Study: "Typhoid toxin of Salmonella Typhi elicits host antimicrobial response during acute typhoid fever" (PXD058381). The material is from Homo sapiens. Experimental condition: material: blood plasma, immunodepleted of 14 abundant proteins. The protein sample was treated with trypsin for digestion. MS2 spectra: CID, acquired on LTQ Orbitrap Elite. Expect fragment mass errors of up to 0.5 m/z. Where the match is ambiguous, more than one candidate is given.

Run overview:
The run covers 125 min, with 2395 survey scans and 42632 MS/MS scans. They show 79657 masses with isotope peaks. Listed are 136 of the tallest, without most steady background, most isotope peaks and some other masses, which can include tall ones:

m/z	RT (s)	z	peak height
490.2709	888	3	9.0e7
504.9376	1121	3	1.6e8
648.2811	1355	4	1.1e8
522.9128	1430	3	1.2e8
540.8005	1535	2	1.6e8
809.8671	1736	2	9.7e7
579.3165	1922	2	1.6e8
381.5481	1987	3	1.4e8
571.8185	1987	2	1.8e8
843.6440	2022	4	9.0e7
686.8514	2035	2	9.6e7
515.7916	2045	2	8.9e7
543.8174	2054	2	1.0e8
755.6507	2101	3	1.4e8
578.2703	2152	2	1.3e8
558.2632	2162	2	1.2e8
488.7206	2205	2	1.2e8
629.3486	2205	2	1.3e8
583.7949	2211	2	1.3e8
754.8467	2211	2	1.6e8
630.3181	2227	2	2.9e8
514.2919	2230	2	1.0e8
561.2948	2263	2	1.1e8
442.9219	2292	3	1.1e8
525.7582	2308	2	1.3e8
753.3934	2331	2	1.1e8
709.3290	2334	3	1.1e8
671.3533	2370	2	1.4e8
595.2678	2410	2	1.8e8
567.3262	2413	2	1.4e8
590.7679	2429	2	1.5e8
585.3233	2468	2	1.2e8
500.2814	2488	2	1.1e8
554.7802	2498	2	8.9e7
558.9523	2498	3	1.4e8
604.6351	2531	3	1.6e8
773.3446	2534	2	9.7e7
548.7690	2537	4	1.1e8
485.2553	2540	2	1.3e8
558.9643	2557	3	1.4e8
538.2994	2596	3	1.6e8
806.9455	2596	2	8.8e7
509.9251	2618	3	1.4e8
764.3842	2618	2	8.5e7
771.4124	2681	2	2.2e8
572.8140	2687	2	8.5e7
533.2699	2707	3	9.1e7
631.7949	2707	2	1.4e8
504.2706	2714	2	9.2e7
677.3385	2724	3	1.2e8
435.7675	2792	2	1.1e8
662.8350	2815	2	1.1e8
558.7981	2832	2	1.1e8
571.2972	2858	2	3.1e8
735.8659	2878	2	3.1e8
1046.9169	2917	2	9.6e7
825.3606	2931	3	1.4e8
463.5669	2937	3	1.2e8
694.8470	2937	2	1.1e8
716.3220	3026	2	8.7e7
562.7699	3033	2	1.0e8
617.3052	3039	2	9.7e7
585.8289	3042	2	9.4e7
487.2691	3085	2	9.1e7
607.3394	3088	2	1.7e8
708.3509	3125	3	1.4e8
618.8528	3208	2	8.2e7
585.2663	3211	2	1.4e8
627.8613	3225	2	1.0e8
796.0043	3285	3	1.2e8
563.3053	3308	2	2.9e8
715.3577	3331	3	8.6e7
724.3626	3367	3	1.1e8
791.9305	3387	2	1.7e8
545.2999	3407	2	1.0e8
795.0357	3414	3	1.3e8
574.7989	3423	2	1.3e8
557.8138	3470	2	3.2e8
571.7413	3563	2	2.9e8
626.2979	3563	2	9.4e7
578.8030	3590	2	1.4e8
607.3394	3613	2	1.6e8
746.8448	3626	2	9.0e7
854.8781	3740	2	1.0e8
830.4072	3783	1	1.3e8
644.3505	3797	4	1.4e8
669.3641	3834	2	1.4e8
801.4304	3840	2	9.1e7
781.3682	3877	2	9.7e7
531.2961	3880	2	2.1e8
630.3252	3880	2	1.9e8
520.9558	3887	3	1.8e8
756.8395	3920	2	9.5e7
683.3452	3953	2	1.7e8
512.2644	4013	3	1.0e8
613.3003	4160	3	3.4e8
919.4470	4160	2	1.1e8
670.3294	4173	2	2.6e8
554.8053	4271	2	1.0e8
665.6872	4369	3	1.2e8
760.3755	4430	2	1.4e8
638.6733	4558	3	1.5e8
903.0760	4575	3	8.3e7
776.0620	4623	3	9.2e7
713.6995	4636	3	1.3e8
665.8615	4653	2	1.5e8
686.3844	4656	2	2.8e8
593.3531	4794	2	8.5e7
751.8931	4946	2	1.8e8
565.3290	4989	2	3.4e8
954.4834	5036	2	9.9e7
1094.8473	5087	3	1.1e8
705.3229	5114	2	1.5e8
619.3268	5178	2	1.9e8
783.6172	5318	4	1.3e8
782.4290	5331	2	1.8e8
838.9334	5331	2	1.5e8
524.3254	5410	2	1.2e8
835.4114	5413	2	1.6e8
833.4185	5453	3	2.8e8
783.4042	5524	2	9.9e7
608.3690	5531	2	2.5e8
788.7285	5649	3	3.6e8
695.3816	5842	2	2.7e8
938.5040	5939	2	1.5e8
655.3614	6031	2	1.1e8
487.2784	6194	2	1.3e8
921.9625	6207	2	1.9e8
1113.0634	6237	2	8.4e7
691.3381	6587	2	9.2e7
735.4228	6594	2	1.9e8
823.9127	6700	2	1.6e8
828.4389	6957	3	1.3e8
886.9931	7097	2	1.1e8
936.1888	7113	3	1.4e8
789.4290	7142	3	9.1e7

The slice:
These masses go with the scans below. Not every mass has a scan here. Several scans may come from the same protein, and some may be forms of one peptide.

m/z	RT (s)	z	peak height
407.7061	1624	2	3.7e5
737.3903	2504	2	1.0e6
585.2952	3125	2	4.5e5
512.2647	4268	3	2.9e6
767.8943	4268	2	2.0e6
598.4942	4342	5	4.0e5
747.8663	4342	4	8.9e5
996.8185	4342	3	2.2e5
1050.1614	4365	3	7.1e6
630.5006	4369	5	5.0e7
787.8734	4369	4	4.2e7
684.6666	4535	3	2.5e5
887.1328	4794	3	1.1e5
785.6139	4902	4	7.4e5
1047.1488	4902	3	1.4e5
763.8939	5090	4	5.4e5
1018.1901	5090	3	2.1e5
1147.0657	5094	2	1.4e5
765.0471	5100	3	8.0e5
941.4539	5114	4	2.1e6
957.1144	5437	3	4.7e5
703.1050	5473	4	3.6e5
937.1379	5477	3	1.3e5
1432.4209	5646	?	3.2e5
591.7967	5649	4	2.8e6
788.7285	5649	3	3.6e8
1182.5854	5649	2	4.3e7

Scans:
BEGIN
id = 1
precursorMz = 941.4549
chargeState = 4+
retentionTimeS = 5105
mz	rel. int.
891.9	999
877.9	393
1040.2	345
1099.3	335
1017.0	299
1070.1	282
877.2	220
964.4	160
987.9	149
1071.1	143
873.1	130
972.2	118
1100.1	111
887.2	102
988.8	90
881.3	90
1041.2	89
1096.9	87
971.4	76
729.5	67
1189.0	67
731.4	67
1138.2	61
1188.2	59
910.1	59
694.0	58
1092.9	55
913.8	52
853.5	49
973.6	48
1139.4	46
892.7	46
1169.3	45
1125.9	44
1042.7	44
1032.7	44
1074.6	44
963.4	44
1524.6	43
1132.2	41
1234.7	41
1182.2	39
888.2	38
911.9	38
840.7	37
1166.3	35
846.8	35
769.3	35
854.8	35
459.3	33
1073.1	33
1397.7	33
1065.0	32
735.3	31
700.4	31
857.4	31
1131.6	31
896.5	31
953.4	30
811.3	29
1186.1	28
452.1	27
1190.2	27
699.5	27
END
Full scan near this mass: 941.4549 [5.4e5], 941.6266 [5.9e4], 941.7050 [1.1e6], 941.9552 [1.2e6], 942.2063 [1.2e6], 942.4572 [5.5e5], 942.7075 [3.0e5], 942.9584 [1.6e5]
Annotated peaks: none made
Best match: no confident match

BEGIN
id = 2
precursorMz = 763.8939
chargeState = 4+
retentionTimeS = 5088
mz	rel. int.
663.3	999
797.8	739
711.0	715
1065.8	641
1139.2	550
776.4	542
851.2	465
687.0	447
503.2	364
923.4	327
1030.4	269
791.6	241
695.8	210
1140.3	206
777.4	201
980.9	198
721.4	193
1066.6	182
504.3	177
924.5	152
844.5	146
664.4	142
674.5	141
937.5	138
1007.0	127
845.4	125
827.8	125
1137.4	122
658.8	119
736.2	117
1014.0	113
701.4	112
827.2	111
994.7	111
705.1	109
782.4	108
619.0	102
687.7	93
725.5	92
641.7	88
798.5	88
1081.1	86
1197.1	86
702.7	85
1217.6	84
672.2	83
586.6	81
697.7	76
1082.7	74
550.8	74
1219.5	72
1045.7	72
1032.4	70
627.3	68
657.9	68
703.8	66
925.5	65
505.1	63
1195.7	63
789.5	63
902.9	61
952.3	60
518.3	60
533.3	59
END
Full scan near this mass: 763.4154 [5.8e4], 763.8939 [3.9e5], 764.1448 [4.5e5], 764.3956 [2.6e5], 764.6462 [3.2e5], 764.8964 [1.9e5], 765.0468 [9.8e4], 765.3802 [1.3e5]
Annotated peaks: none made
Best match: unassigned

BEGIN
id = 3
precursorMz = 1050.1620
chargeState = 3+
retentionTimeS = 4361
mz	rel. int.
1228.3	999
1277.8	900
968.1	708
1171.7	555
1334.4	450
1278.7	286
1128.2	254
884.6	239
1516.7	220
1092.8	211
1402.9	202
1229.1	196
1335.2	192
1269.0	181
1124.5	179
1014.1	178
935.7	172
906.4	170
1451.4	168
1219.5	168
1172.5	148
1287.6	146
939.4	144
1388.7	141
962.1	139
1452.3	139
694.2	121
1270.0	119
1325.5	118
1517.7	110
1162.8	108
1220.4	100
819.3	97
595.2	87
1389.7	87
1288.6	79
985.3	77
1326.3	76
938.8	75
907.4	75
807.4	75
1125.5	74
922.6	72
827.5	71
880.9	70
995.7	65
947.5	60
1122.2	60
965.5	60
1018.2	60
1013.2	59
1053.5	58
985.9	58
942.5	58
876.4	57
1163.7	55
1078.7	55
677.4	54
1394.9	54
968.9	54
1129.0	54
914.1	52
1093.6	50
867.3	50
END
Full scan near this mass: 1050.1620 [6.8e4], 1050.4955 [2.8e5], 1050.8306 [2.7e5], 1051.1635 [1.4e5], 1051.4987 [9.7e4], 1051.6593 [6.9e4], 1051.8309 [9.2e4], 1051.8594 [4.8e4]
Annotated peaks: y22(2+) = 1228.3, y23(2+) = 1277.8, y26(3+) = 968.1, y21(2+) = 1171.7, y24(2+) = 1334.4, y20(2+) = 1128.2, y15(2+) = 884.6, y13 = 1516.7, y19(2+) = 1092.8, y25(2+) = 1402.9, y9 = 1124.5, y25(3+) = 935.7, y7 = 906.4, y26(2+) = 1451.4, y22-NH3(2+) or y22-H2O(2+) = 1219.5, y10 = 1287.6, y11 = 1388.7, b6 = 694.2, y13+i = 1517.7, y6 = 819.3, b5 = 595.2, y11+i = 1389.7, y10+i = 1288.6, y7+i = 907.4, b7 = 807.4, y9+i = 1125.5, b18-H2O(2+) = 922.6, y14(2+) = 827.5, b17(2+) = 880.9, b9-H2O = 947.5, b21(2+) = 1122.2, b9 = 965.5, b19(2+) = 1013.2, y8 = 1053.5, b8-H2O = 876.4, b10 = 1078.7, b26(2+) = 1394.9
Best match: C[Carbamidomethyl]SPHLVLSALTSDNHGATYAFSGTHYWR
Conf.: 99%

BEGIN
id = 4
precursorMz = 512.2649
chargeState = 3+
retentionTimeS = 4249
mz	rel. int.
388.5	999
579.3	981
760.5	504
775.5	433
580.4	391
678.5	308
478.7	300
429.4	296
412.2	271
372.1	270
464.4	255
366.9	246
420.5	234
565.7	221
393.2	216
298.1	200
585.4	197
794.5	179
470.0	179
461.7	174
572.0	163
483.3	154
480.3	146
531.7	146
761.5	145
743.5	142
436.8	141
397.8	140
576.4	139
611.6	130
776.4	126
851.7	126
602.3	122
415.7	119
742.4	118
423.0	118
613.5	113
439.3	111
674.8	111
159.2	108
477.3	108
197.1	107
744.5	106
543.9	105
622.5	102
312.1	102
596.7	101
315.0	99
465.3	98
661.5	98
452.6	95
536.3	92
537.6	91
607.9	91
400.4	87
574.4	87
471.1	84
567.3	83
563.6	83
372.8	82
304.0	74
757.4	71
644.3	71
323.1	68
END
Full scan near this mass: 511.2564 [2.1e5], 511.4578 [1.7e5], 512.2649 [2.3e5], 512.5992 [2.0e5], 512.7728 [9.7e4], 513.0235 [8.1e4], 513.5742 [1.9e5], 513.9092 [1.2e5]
Annotated peaks: y7(2+) = 388.5, y5 = 579.3, b6 = 760.5, y7 = 775.5, y5+i = 580.4, y6 = 678.5, b8(2+) = 478.7, b7(2+) or b3 = 429.4, y4 = 464.4, y3 = 393.2, b10(2+) = 572.0, y9(2+) = 480.3, b6+i = 761.5, b4 = 576.4, y7+i = 776.4, y12(2+) = 674.8, imm W = 159.2, y4+i = 465.3, b9(2+) = 536.3, y7-H2O = 757.4
Best match: WKNFPSPVDAAFR
Conf.: 99%

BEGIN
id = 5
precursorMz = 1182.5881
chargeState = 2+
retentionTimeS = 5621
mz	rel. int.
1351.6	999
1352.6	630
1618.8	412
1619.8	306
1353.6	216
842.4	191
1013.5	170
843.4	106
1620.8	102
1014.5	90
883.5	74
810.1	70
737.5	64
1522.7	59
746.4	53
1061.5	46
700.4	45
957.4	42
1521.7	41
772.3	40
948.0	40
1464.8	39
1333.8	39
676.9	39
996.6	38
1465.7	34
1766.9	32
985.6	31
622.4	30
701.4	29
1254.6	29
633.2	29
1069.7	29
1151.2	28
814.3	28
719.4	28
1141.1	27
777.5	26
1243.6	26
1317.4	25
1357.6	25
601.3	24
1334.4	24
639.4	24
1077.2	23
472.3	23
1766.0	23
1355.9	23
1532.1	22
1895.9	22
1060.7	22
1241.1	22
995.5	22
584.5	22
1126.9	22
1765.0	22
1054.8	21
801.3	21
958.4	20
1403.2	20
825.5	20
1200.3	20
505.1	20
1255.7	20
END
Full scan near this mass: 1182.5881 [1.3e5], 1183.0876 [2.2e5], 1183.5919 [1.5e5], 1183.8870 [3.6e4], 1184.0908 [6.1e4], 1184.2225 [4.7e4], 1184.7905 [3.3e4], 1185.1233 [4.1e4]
Annotated peaks: y12 = 1351.6, y12+i = 1352.6, y15 = 1618.8, y15+i = 1619.8, y7 = 842.4, b9 = 1013.5, b7 = 843.4, b9+i = 1014.5, y15(2+) = 810.1, b14 = 1522.7, b6 = 746.4, y5 = 700.4, y8 = 957.4, y14 = 1521.7, y17(2+) = 948.0, y13 = 1464.8, y13+i = 1465.7, a9 = 985.6, y11 = 1254.6, y19(2+) = 1069.7, y4 = 601.3, y3 = 472.3, b9-H2O = 995.5, y8+i = 958.4, y11+i = 1255.7
Best match: LLQDEFPGIPSPLDAAVEC[Carbamidomethyl]HR
Conf.: 99%

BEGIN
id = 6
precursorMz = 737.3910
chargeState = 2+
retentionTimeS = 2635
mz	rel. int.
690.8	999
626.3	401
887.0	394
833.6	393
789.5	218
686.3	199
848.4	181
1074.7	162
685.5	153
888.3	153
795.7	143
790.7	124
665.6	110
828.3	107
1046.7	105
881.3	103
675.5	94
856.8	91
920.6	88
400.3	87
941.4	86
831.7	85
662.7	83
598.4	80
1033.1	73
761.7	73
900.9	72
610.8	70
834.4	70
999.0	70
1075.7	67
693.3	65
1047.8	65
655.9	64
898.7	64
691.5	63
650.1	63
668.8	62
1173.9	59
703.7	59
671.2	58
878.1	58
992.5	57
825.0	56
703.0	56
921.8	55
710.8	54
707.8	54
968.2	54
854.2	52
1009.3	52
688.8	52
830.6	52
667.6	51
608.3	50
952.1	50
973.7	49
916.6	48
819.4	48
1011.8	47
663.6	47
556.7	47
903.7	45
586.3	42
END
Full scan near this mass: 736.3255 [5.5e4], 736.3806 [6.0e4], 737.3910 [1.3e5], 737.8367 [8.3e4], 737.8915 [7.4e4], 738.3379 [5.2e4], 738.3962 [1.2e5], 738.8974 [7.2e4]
Annotated peaks: y5 = 626.3, y6 = 789.5, b7 = 848.4, y8 = 1074.7, b6 = 685.5, b4 = 400.3, y8+i = 1075.7, b7-H2O = 830.6, y5-H2O = 608.3, b5 = 586.3
Best match: GDKVWVYPPEK[Formyl]K
Conf.: 35%
Other possibilities: something else (confidence 65%)

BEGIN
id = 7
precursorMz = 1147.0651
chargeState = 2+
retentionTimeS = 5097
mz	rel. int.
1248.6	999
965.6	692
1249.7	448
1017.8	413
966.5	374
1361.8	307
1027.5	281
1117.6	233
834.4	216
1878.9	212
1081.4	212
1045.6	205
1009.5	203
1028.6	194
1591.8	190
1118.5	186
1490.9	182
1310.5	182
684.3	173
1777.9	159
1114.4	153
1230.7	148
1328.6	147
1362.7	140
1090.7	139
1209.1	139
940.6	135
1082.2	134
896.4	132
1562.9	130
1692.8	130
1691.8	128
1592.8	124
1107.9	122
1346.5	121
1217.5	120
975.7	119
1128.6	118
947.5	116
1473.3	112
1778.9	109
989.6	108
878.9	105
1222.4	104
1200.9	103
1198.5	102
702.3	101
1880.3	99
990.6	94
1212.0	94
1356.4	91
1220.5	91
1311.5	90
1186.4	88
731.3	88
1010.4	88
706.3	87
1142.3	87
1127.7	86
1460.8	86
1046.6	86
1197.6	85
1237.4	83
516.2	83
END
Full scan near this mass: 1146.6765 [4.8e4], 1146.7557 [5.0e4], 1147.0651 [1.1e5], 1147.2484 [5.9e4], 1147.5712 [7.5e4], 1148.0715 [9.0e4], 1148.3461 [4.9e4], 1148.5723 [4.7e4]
Annotated peaks: y11 = 1248.6, y9 = 965.6, y11+i = 1249.7, b18(2+) = 1017.8, y9+i = 966.5, y12 = 1361.8, b10-H2O = 1027.5, y16 = 1878.9, b10 = 1045.6, b10-H2O+i = 1028.6, y14 = 1591.8, y13 = 1490.9, b7-H2O = 684.3, y15 = 1777.9, y11-H2O = 1230.7, b12 = 1328.6, y12+i = 1362.7, b14 = 1562.9, b15+i = 1692.8, b15 = 1691.8, y14+i = 1592.8, y17(2+) = 975.7, y9-H2O = 947.5, y15+i = 1778.9, b7 = 702.3, y7 = 731.3, b10+i = 1046.6, b6 = 516.2
Best match: SGAQATWTELPWPHEKVDGAL
Conf.: 99%

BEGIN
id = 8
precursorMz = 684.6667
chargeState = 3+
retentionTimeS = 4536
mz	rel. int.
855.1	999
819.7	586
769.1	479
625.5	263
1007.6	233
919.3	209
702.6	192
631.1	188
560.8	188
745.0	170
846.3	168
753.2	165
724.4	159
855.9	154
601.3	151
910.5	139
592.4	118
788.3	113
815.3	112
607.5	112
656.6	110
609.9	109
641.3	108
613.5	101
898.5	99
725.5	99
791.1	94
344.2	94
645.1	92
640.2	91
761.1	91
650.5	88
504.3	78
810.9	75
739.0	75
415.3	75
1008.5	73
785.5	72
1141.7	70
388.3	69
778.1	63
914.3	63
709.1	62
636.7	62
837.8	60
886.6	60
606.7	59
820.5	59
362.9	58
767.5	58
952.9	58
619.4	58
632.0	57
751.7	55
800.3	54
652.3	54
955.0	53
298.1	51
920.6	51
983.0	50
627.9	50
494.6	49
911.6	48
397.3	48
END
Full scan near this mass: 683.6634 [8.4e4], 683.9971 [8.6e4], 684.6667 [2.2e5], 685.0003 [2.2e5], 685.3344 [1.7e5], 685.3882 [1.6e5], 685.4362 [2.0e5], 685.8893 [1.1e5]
Compared with scan 7, this peptide measures about 241.14 Da lighter. The peaks in common include that scan's b7. Shifted by that mass, divided by the ion's charge: scan 7's y9 to 724.4 (y6 here), y11 to 1007.6 (y8 here), y17(2+) to 855.1 (y14(2+) here).
Annotated peaks: y14(2+) = 855.1, y13(2+) = 819.7, y12(2+) = 769.1, y10(2+) = 625.5, y8 = 1007.6, y15(2+) = 919.3, b7 = 702.6, y9(2+) = 560.8, y6 = 724.4, y7 or b16(2+) = 910.5, b4 = 344.2, b5 = 415.3, y8+i = 1008.5, b8-H2O = 785.5, y6(2+) = 362.9, y17(2+) = 983.0, b5-H2O = 397.3
Best match: SGAQATWTELPWPHEKVD
Conf.: 99%

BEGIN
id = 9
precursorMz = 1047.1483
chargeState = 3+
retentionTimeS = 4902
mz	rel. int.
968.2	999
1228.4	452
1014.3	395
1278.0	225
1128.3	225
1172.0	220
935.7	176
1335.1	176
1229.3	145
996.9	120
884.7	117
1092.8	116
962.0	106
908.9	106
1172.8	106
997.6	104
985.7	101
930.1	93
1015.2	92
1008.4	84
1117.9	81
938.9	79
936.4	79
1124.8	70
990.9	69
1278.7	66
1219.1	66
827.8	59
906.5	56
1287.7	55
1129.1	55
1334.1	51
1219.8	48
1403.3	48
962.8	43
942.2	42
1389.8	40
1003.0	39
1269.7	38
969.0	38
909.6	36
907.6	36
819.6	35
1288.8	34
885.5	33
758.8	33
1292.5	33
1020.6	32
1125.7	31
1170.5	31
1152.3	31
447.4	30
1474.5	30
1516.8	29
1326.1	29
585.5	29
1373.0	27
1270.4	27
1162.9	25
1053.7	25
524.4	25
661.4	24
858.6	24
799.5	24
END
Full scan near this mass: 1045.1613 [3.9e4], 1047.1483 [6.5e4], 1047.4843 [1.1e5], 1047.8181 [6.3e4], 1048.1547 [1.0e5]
Compared with scan 3, this peptide measures about 9.04 Da lighter. The peaks in common include scan 3's y19(2+), y20(2+), y21(2+), y22(2+), y23(2+), y24(2+), y25(3+) and y26(3+). Moved by the same mass, divided by the ion's charge: that scan's b19(2+) to 1008.4, b21(2+) to 1117.9.
Annotated peaks: y26(3+) = 968.2, y22(2+) = 1228.4, y23(2+) = 1278.0, y20(2+) = 1128.3, y21(2+) = 1172.0, y25(3+) = 935.7, y27(3+) = 996.9, y15(2+) = 884.7, y19(2+) = 1092.8, y26-H2O(3+) = 962.0, y17(2+) = 985.7, b19(2+) = 1008.4, b21(2+) = 1117.9, y7 = 906.5, y10 = 1287.7, y24(2+) = 1334.1, y16(2+) = 942.2, y7+i = 907.6, y10+i = 1288.8, b11 = 1170.5, y13 = 1516.8, y8 = 1053.7, y3 = 524.4, y4 = 661.4
Best match: C[Trioxidation]SPHLVLSALTSDNHGATYAFSGTHYWR
Conf.: 85%
Other possibilities: something else (confidence 15%)

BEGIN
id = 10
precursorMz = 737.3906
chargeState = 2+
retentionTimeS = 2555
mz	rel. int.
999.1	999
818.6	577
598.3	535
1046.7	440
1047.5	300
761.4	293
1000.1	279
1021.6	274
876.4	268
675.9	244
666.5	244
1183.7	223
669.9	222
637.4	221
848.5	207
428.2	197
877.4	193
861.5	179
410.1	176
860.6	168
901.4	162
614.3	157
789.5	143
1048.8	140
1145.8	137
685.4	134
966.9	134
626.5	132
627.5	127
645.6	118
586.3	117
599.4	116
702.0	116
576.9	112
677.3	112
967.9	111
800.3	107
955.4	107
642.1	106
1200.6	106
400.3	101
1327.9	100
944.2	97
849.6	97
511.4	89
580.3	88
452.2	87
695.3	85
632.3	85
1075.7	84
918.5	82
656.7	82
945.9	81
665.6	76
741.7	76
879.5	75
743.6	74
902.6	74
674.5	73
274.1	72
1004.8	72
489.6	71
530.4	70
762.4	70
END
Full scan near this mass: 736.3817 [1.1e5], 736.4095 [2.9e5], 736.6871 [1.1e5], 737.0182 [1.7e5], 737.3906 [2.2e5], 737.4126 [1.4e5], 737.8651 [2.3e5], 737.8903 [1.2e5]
Annotated peaks: y5 = 598.3, y8 = 1046.7, y8+i = 1047.5, y6 = 761.4, b7 = 876.4, y10(2+) = 637.4, b4 = 428.2, b7+i = 877.4, b4-H2O = 410.1, y7 = 860.6, b5 = 614.3, y9 = 1145.8, a5 = 586.3, y5+i = 599.4, b8-H2O = 955.4, a4 = 400.3, y5-H2O = 580.3, b6-H2O or y11(2+) = 695.3, y6-H2O = 743.6, y6+i = 762.4
Best match: [Formyl]-GDKVWVYPPEKK
Conf.: 90%

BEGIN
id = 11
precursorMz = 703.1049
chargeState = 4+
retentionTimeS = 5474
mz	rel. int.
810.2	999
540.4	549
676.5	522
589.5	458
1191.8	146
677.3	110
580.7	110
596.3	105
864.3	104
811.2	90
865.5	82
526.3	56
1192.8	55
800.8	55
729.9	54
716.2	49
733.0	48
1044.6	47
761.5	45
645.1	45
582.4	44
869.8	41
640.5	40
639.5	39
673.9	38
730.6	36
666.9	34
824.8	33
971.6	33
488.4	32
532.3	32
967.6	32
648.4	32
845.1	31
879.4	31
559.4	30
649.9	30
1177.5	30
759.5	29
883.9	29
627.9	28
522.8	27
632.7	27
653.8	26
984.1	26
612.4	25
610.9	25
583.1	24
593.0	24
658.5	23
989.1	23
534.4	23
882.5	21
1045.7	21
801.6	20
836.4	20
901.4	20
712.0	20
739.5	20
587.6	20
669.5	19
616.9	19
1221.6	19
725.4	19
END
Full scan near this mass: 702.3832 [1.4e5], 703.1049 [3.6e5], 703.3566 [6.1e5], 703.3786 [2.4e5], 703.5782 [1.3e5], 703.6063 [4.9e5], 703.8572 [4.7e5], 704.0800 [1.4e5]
Annotated peaks: y15(2+) = 810.2, y15(3+) = 540.4, y12(2+) = 676.5, y16(3+) = 589.5, b10 = 1191.8, b10(2+) = 596.3, b10+i = 1192.8, y13(2+) = 733.0, b9 = 1044.6, y14(2+) = 761.5, b5 = 559.4, b9+i = 1045.7
Best match: GYPKLLQDEFPGIPSPLDAAVEC[Carbamidomethyl]HR
Conf.: 90%

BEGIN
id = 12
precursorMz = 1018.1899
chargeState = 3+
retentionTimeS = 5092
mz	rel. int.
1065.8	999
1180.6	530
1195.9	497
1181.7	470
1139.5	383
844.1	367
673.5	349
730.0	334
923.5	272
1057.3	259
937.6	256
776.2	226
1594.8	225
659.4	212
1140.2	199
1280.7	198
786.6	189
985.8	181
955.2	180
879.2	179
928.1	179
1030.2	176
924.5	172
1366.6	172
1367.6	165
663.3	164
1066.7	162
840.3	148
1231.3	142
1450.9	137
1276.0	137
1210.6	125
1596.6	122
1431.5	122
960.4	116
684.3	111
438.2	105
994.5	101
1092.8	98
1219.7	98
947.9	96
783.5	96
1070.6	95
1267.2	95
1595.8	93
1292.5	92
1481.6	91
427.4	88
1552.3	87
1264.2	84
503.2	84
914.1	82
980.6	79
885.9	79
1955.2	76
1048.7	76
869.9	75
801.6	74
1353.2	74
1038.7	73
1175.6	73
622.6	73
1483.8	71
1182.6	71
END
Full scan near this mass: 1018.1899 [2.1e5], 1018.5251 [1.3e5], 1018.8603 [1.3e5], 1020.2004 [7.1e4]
Annotated peaks: b20(2+) or y10 = 1065.8, y11 = 1180.6, b22(2+) = 1195.9, y11+i = 1181.7, b21(2+) = 1139.5, b15(2+) = 844.1, b12(2+) = 673.5, b13(2+) = 730.0, y8 = 923.5, y7 = 776.2, y15 = 1594.8, b14(2+) = 786.6, b18-H2O(2+) = 985.8, b17-H2O(2+) = 928.1, b19(2+) = 1030.2, y8+i = 924.5, y13 = 1366.6, y13+i = 1367.6, y6 = 663.3, b7 = 840.3, b23(2+) = 1276.0, b27(3+) = 960.4, b5 = 684.3, y9 = 994.5, b6 = 783.5, y15+i = 1595.8, y14 = 1481.6, b3 = 427.4, y5 = 503.2, b9 = 1038.7, b10 = 1175.6
Best match: [Formyl]-RLEKEVGTPHGIILDSVDAAFIC[Carbamidomethyl]PGSSR
Conf.: 75%
Other possibilities: RLEK[Formyl]EVGTPHGIILDSVDAAFIC[Carbamidomethyl]PGSSR (confidence 10%); something else (confidence 15%)
Positional isomers that this scan does not fully resolve.

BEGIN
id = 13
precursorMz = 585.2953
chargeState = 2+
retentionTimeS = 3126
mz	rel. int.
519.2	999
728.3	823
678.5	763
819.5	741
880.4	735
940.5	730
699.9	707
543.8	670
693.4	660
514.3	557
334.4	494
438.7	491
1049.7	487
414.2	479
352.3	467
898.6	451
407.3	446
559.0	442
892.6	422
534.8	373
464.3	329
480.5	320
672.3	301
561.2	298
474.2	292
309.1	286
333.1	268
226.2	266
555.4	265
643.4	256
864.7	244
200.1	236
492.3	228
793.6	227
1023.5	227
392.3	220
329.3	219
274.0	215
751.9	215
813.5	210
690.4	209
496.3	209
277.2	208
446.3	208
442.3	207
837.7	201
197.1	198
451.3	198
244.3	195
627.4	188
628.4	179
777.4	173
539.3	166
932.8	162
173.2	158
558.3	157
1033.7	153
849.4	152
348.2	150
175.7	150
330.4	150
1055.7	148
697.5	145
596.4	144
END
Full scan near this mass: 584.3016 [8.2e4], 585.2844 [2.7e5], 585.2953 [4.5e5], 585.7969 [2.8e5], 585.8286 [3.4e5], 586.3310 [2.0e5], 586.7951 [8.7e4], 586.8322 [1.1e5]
Annotated peaks: y6 = 678.5, y3 = 407.3, y8 = 892.6, y4 = 464.3, b5-H2O = 474.2, y2-H2O = 226.2, b5 = 492.3, b10 = 1023.5, y4-H2O = 446.3, y2 = 244.3, y9 = 1055.7
Best match: GGYTLVS[Formyl]GYPK
Conf.: 90%

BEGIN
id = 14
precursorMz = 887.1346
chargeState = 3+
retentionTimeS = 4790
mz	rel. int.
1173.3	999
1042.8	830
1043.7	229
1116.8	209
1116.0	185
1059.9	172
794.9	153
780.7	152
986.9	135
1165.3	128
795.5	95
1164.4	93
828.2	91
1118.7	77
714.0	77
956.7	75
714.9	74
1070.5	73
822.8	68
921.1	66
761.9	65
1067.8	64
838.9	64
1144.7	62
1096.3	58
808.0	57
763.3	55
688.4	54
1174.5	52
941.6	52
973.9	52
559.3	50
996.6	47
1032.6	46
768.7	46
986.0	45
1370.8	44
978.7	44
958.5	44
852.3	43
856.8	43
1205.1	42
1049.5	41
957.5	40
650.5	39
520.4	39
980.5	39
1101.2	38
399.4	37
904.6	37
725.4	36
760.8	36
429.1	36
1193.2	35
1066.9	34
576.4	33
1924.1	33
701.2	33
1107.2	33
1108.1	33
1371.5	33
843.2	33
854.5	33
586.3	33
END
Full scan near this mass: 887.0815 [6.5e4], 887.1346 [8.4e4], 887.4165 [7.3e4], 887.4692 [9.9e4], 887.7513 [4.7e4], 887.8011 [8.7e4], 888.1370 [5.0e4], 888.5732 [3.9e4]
Annotated peaks: y21(2+) = 1173.3, y19(2+) = 1042.8, y20(2+) = 1116.0, y14(2+) = 794.9, y21-H2O(2+) = 1164.4, b8 = 956.7, b19(2+) = 1070.5, y6-H2O = 688.4, b4-NH3 = 559.3, y8 = 958.5, b8+i = 957.5, y11(2+) = 650.5, y4 = 520.4, b4 = 576.4
Best match: WKNFPSPVDAAFRQGHN[Deamidated]SVFLIK
Conf.: 70%
Other possibilities: WKNFPSPVDAAFRQ[Deamidated]GHNSVFLIK (confidence 10%); something else (confidence 20%)
Positional isomers that this scan does not fully resolve.

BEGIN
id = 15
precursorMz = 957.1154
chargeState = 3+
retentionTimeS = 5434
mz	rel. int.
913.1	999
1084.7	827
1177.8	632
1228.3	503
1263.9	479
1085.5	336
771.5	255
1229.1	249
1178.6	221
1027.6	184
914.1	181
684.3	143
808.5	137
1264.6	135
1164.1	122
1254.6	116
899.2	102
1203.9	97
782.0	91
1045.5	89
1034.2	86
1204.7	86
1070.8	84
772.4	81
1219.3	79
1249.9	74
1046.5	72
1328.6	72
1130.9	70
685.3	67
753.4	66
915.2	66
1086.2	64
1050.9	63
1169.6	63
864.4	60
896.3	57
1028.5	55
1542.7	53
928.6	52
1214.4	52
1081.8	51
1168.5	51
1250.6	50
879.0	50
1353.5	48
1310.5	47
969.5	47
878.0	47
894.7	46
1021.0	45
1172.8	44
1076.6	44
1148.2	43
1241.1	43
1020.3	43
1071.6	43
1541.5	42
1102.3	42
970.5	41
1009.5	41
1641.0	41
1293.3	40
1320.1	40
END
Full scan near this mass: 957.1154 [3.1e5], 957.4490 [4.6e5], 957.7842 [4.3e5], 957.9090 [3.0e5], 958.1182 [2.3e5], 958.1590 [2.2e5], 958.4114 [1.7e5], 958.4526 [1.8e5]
Against scan 7, this peptide measures about 576.21 Da heavier. Shared peaks include scan 7's b10 and b12. Shifted by that mass, divided by the ion's charge: that scan's y17(2+) to 1263.9 (y21(2+) here).
Annotated peaks: y15(2+) = 913.1, y18(2+) = 1084.7, y19(2+) = 1177.8, y20(2+) = 1228.3, y21(2+) = 1263.9, y13(2+) = 771.5, b10-H2O = 1027.6, y7 = 808.5, y21-H2O(2+) = 1254.6, b14(2+) = 782.0, b10 = 1045.5, y17(2+) = 1034.2, b10+i = 1046.5, b12 = 1328.6, y14(2+) = 864.4, y16(2+) = 969.5
Best match: SGAQATWTELPWPHEK[Formyl]VDGALC[Carbamidomethyl]MEK
Conf.: 60%
Other possibilities: something else (confidence 40%)

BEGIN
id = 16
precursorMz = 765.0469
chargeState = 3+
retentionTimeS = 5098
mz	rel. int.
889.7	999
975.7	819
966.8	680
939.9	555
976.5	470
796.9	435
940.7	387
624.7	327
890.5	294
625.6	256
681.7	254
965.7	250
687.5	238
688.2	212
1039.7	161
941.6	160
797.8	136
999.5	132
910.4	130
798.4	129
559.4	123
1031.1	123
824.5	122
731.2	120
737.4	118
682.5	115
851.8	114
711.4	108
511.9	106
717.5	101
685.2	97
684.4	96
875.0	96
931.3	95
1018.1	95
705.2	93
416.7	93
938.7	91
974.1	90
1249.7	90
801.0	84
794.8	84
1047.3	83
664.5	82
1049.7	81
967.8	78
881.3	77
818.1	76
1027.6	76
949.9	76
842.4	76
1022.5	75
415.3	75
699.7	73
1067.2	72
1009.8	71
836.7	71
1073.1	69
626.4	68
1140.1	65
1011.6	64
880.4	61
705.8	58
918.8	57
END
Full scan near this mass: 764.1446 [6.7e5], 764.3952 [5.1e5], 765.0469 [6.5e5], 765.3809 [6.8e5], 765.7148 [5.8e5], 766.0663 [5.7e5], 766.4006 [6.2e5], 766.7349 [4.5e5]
Same neutral mass as scan 7, at another charge and at about the same time. The peaks in common include scan 7's y7, y9 and y17(2+).
Annotated peaks: y15(2+) = 889.7, y17(2+) = 975.7, y16(2+) = 939.9, y14(2+) = 796.9, y11(2+) = 624.7, y12(2+) = 681.7, y9 = 965.7, y18(2+) = 1039.7, b16(2+) = 910.4, y7 = 731.2, b7-NH3 = 685.2, b7-H2O = 684.4, b10-H2O = 1027.6, b5 = 415.3, y15-H2O(2+) = 880.4
Best match: SGAQATWTELPWPHEKVDGAL
Conf.: 99%

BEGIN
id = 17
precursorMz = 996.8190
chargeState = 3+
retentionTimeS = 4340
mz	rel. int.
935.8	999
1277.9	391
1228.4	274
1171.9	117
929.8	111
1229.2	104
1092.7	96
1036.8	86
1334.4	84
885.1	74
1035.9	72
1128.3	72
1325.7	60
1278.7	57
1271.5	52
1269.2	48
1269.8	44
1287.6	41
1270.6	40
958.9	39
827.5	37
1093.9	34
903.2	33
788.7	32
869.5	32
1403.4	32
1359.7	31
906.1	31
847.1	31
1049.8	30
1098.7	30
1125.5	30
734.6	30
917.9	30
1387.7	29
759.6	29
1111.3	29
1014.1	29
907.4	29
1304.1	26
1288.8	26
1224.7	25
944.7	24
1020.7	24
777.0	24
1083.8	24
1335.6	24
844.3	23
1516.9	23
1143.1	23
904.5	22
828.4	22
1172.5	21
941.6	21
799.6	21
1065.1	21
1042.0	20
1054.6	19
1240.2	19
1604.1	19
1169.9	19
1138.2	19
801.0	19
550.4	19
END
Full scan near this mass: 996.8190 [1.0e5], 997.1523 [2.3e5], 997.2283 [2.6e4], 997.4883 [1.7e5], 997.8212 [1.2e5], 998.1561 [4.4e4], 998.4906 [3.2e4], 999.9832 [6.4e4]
Relative to scan 3, the neutral mass is about 160.03 Da lighter. Shared peaks include scan 3's y14(2+), y19(2+), y20(2+), y21(2+), y22(2+), y23(2+), y24(2+) and y25(3+).
Annotated peaks: y25(3+) = 935.8, y23(2+) = 1277.9, y22(2+) = 1228.4, y21(2+) = 1171.9, y25-H2O(3+) = 929.8, y19(2+) = 1092.7, y24(2+) = 1334.4, y18(2+) = 1035.9, y20(2+) = 1128.3, y10 = 1287.6, y14(2+) = 827.5, b7 = 734.6, y10+i = 1288.8, y13 = 1516.9
Best match: SPHLVLSALTSDNHGATYAFSGTHYWR
Conf.: 99%

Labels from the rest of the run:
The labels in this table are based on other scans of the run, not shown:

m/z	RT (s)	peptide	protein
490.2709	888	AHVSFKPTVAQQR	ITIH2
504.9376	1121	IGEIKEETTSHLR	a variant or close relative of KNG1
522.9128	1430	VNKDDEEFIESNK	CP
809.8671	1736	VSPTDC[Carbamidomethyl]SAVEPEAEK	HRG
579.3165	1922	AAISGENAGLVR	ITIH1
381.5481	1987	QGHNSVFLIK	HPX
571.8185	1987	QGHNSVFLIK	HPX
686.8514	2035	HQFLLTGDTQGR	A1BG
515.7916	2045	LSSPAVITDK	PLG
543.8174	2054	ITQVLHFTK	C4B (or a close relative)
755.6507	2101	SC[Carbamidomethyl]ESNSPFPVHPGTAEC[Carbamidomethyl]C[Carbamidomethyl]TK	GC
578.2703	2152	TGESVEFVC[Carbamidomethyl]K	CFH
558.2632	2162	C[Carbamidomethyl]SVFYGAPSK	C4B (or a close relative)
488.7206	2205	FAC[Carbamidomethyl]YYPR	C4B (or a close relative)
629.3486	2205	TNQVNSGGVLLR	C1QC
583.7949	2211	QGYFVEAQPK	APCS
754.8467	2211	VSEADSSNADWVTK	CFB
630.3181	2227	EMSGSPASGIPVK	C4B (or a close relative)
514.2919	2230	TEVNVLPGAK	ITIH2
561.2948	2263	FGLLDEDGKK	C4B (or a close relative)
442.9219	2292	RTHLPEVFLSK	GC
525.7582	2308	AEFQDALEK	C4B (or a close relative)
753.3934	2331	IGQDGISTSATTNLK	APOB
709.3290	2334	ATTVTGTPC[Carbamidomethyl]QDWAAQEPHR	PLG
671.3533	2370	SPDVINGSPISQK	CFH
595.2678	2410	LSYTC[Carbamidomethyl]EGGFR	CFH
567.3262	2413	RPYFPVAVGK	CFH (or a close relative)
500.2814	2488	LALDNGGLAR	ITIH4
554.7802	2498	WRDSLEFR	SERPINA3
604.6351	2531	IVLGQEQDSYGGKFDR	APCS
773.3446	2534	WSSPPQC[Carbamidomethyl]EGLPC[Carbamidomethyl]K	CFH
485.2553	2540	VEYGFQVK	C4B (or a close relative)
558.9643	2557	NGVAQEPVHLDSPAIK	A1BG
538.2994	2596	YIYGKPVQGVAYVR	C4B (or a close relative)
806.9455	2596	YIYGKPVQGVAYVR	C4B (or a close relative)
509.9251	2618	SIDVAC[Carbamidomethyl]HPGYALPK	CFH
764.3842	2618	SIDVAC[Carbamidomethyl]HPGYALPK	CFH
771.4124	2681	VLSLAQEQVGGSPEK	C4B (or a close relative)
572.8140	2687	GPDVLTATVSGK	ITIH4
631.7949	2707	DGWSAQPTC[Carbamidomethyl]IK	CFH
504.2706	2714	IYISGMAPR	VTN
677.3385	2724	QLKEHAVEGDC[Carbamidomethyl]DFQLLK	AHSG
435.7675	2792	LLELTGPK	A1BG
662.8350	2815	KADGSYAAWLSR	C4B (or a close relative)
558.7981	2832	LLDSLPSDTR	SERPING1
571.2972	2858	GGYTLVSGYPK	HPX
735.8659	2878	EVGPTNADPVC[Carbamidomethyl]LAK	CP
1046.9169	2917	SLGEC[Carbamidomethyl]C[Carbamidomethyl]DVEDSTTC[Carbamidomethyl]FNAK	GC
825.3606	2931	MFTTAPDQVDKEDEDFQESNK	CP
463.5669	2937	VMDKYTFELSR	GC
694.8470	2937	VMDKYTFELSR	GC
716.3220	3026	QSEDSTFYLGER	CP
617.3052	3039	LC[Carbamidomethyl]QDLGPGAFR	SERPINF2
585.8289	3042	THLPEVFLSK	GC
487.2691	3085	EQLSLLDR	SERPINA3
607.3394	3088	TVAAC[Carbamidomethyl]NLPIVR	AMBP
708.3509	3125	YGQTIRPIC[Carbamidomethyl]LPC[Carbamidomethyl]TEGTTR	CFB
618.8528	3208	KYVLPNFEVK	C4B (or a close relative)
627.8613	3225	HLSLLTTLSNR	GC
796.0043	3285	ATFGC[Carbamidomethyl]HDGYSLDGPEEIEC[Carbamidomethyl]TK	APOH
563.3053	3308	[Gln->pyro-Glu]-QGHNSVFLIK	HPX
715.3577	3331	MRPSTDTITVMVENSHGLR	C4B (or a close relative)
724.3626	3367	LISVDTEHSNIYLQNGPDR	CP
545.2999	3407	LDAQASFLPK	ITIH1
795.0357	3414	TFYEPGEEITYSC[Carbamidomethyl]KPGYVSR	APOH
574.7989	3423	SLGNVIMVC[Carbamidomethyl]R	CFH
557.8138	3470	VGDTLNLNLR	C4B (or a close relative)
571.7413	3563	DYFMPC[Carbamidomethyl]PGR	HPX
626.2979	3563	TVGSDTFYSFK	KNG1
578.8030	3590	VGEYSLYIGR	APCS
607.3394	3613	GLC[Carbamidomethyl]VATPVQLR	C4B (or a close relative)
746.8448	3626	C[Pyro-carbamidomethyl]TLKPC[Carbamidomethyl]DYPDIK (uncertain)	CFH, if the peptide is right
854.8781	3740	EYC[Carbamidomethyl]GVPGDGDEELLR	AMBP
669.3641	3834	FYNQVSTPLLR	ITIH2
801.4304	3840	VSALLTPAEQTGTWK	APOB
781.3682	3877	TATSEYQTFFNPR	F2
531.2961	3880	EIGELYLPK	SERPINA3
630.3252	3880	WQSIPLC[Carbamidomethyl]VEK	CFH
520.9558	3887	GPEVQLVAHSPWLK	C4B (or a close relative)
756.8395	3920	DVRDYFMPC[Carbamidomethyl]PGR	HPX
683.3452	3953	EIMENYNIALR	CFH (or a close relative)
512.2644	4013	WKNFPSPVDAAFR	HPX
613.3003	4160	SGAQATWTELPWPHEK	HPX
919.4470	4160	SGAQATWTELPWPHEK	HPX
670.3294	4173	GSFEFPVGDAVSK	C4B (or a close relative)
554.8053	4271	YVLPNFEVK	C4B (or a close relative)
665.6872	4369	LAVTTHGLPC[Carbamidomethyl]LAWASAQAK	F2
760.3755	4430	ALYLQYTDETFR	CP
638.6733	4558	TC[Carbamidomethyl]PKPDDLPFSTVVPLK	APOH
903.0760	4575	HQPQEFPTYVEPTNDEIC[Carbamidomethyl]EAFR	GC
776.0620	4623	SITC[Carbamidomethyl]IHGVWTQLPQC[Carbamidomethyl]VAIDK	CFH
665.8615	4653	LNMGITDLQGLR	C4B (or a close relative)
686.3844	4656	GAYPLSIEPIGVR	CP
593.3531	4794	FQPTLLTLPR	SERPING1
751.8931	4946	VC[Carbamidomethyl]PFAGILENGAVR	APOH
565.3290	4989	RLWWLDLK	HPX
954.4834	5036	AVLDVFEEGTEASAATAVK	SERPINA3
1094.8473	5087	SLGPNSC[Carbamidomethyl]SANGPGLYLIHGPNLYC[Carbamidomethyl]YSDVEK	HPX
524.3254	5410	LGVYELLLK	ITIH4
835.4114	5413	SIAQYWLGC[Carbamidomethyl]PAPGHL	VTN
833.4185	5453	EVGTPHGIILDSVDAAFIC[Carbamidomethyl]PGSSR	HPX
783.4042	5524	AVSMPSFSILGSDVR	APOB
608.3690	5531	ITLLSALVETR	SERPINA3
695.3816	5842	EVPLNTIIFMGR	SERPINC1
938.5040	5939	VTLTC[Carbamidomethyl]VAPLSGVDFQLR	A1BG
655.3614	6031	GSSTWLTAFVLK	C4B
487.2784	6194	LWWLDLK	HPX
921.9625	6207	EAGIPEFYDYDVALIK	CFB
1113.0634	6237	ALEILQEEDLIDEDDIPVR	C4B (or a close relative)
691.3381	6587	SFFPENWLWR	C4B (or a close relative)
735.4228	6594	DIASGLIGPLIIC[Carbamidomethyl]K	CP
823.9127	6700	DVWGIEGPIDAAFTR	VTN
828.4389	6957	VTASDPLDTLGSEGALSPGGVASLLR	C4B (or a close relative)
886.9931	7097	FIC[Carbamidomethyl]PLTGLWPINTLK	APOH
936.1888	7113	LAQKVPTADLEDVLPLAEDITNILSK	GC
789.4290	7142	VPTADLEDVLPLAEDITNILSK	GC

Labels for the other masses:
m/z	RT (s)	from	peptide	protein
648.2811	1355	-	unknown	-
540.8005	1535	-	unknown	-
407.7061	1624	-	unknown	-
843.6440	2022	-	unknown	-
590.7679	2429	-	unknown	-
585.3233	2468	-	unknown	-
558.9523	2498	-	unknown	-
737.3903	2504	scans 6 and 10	[Formyl]-GDKVWVYPPEKK	HPX
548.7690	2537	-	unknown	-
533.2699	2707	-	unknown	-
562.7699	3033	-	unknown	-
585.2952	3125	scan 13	GGYTLVS[Formyl]GYPK	HPX
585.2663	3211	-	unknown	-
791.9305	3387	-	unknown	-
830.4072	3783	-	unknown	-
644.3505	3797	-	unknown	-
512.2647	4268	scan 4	WKNFPSPVDAAFR	HPX
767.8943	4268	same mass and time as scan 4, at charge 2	WKNFPSPVDAAFR	HPX
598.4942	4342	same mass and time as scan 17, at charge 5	SPHLVLSALTSDNHGATYAFSGTHYWR	HPX
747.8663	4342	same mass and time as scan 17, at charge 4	SPHLVLSALTSDNHGATYAFSGTHYWR	HPX
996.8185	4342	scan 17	SPHLVLSALTSDNHGATYAFSGTHYWR	HPX
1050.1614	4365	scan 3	C[Carbamidomethyl]SPHLVLSALTSDNHGATYAFSGTHYWR	HPX
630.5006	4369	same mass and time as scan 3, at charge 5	C[Carbamidomethyl]SPHLVLSALTSDNHGATYAFSGTHYWR	HPX
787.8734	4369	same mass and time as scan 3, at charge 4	C[Carbamidomethyl]SPHLVLSALTSDNHGATYAFSGTHYWR	HPX
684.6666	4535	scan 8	SGAQATWTELPWPHEKVD	HPX
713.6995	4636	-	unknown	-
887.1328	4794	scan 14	WKNFPSPVDAAFRQGHN[Deamidated]SVFLIK (uncertain)	HPX, if the peptide is right
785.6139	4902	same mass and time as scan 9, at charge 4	C[Trioxidation]SPHLVLSALTSDNHGATYAFSGTHYWR	HPX
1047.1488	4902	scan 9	C[Trioxidation]SPHLVLSALTSDNHGATYAFSGTHYWR	HPX
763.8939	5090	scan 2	unknown	-
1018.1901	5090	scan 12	[Formyl]-RLEKEVGTPHGIILDSVDAAFIC[Carbamidomethyl]PGSSR (site uncertain)	HPX
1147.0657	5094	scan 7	SGAQATWTELPWPHEKVDGAL	HPX
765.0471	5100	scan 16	SGAQATWTELPWPHEKVDGAL	HPX
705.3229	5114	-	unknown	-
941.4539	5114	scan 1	unknown	-
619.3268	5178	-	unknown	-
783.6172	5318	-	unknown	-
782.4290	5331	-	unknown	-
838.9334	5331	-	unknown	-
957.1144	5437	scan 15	SGAQATWTELPWPHEK[Formyl]VDGALC[Carbamidomethyl]MEK (uncertain)	HPX, if the peptide is right
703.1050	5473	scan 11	GYPKLLQDEFPGIPSPLDAAVEC[Carbamidomethyl]HR	HPX
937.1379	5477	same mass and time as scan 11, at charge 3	GYPKLLQDEFPGIPSPLDAAVEC[Carbamidomethyl]HR	HPX
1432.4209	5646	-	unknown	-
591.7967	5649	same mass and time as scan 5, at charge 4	LLQDEFPGIPSPLDAAVEC[Carbamidomethyl]HR	HPX
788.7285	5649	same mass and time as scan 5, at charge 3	LLQDEFPGIPSPLDAAVEC[Carbamidomethyl]HR	HPX
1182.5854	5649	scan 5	LLQDEFPGIPSPLDAAVEC[Carbamidomethyl]HR	HPX

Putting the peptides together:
- Scans 3, 4, 5, 7, 8, 9, 10, 11, 12, 13, 16 and 17: 10 peptides of Hemopexin (HPX, P02790). These scans cover residues 90-102, 113-124, 127-151, 257-284, 333-371 and 387-407 of its 462 residues. Scans 6, 14 and 15 may belong here too.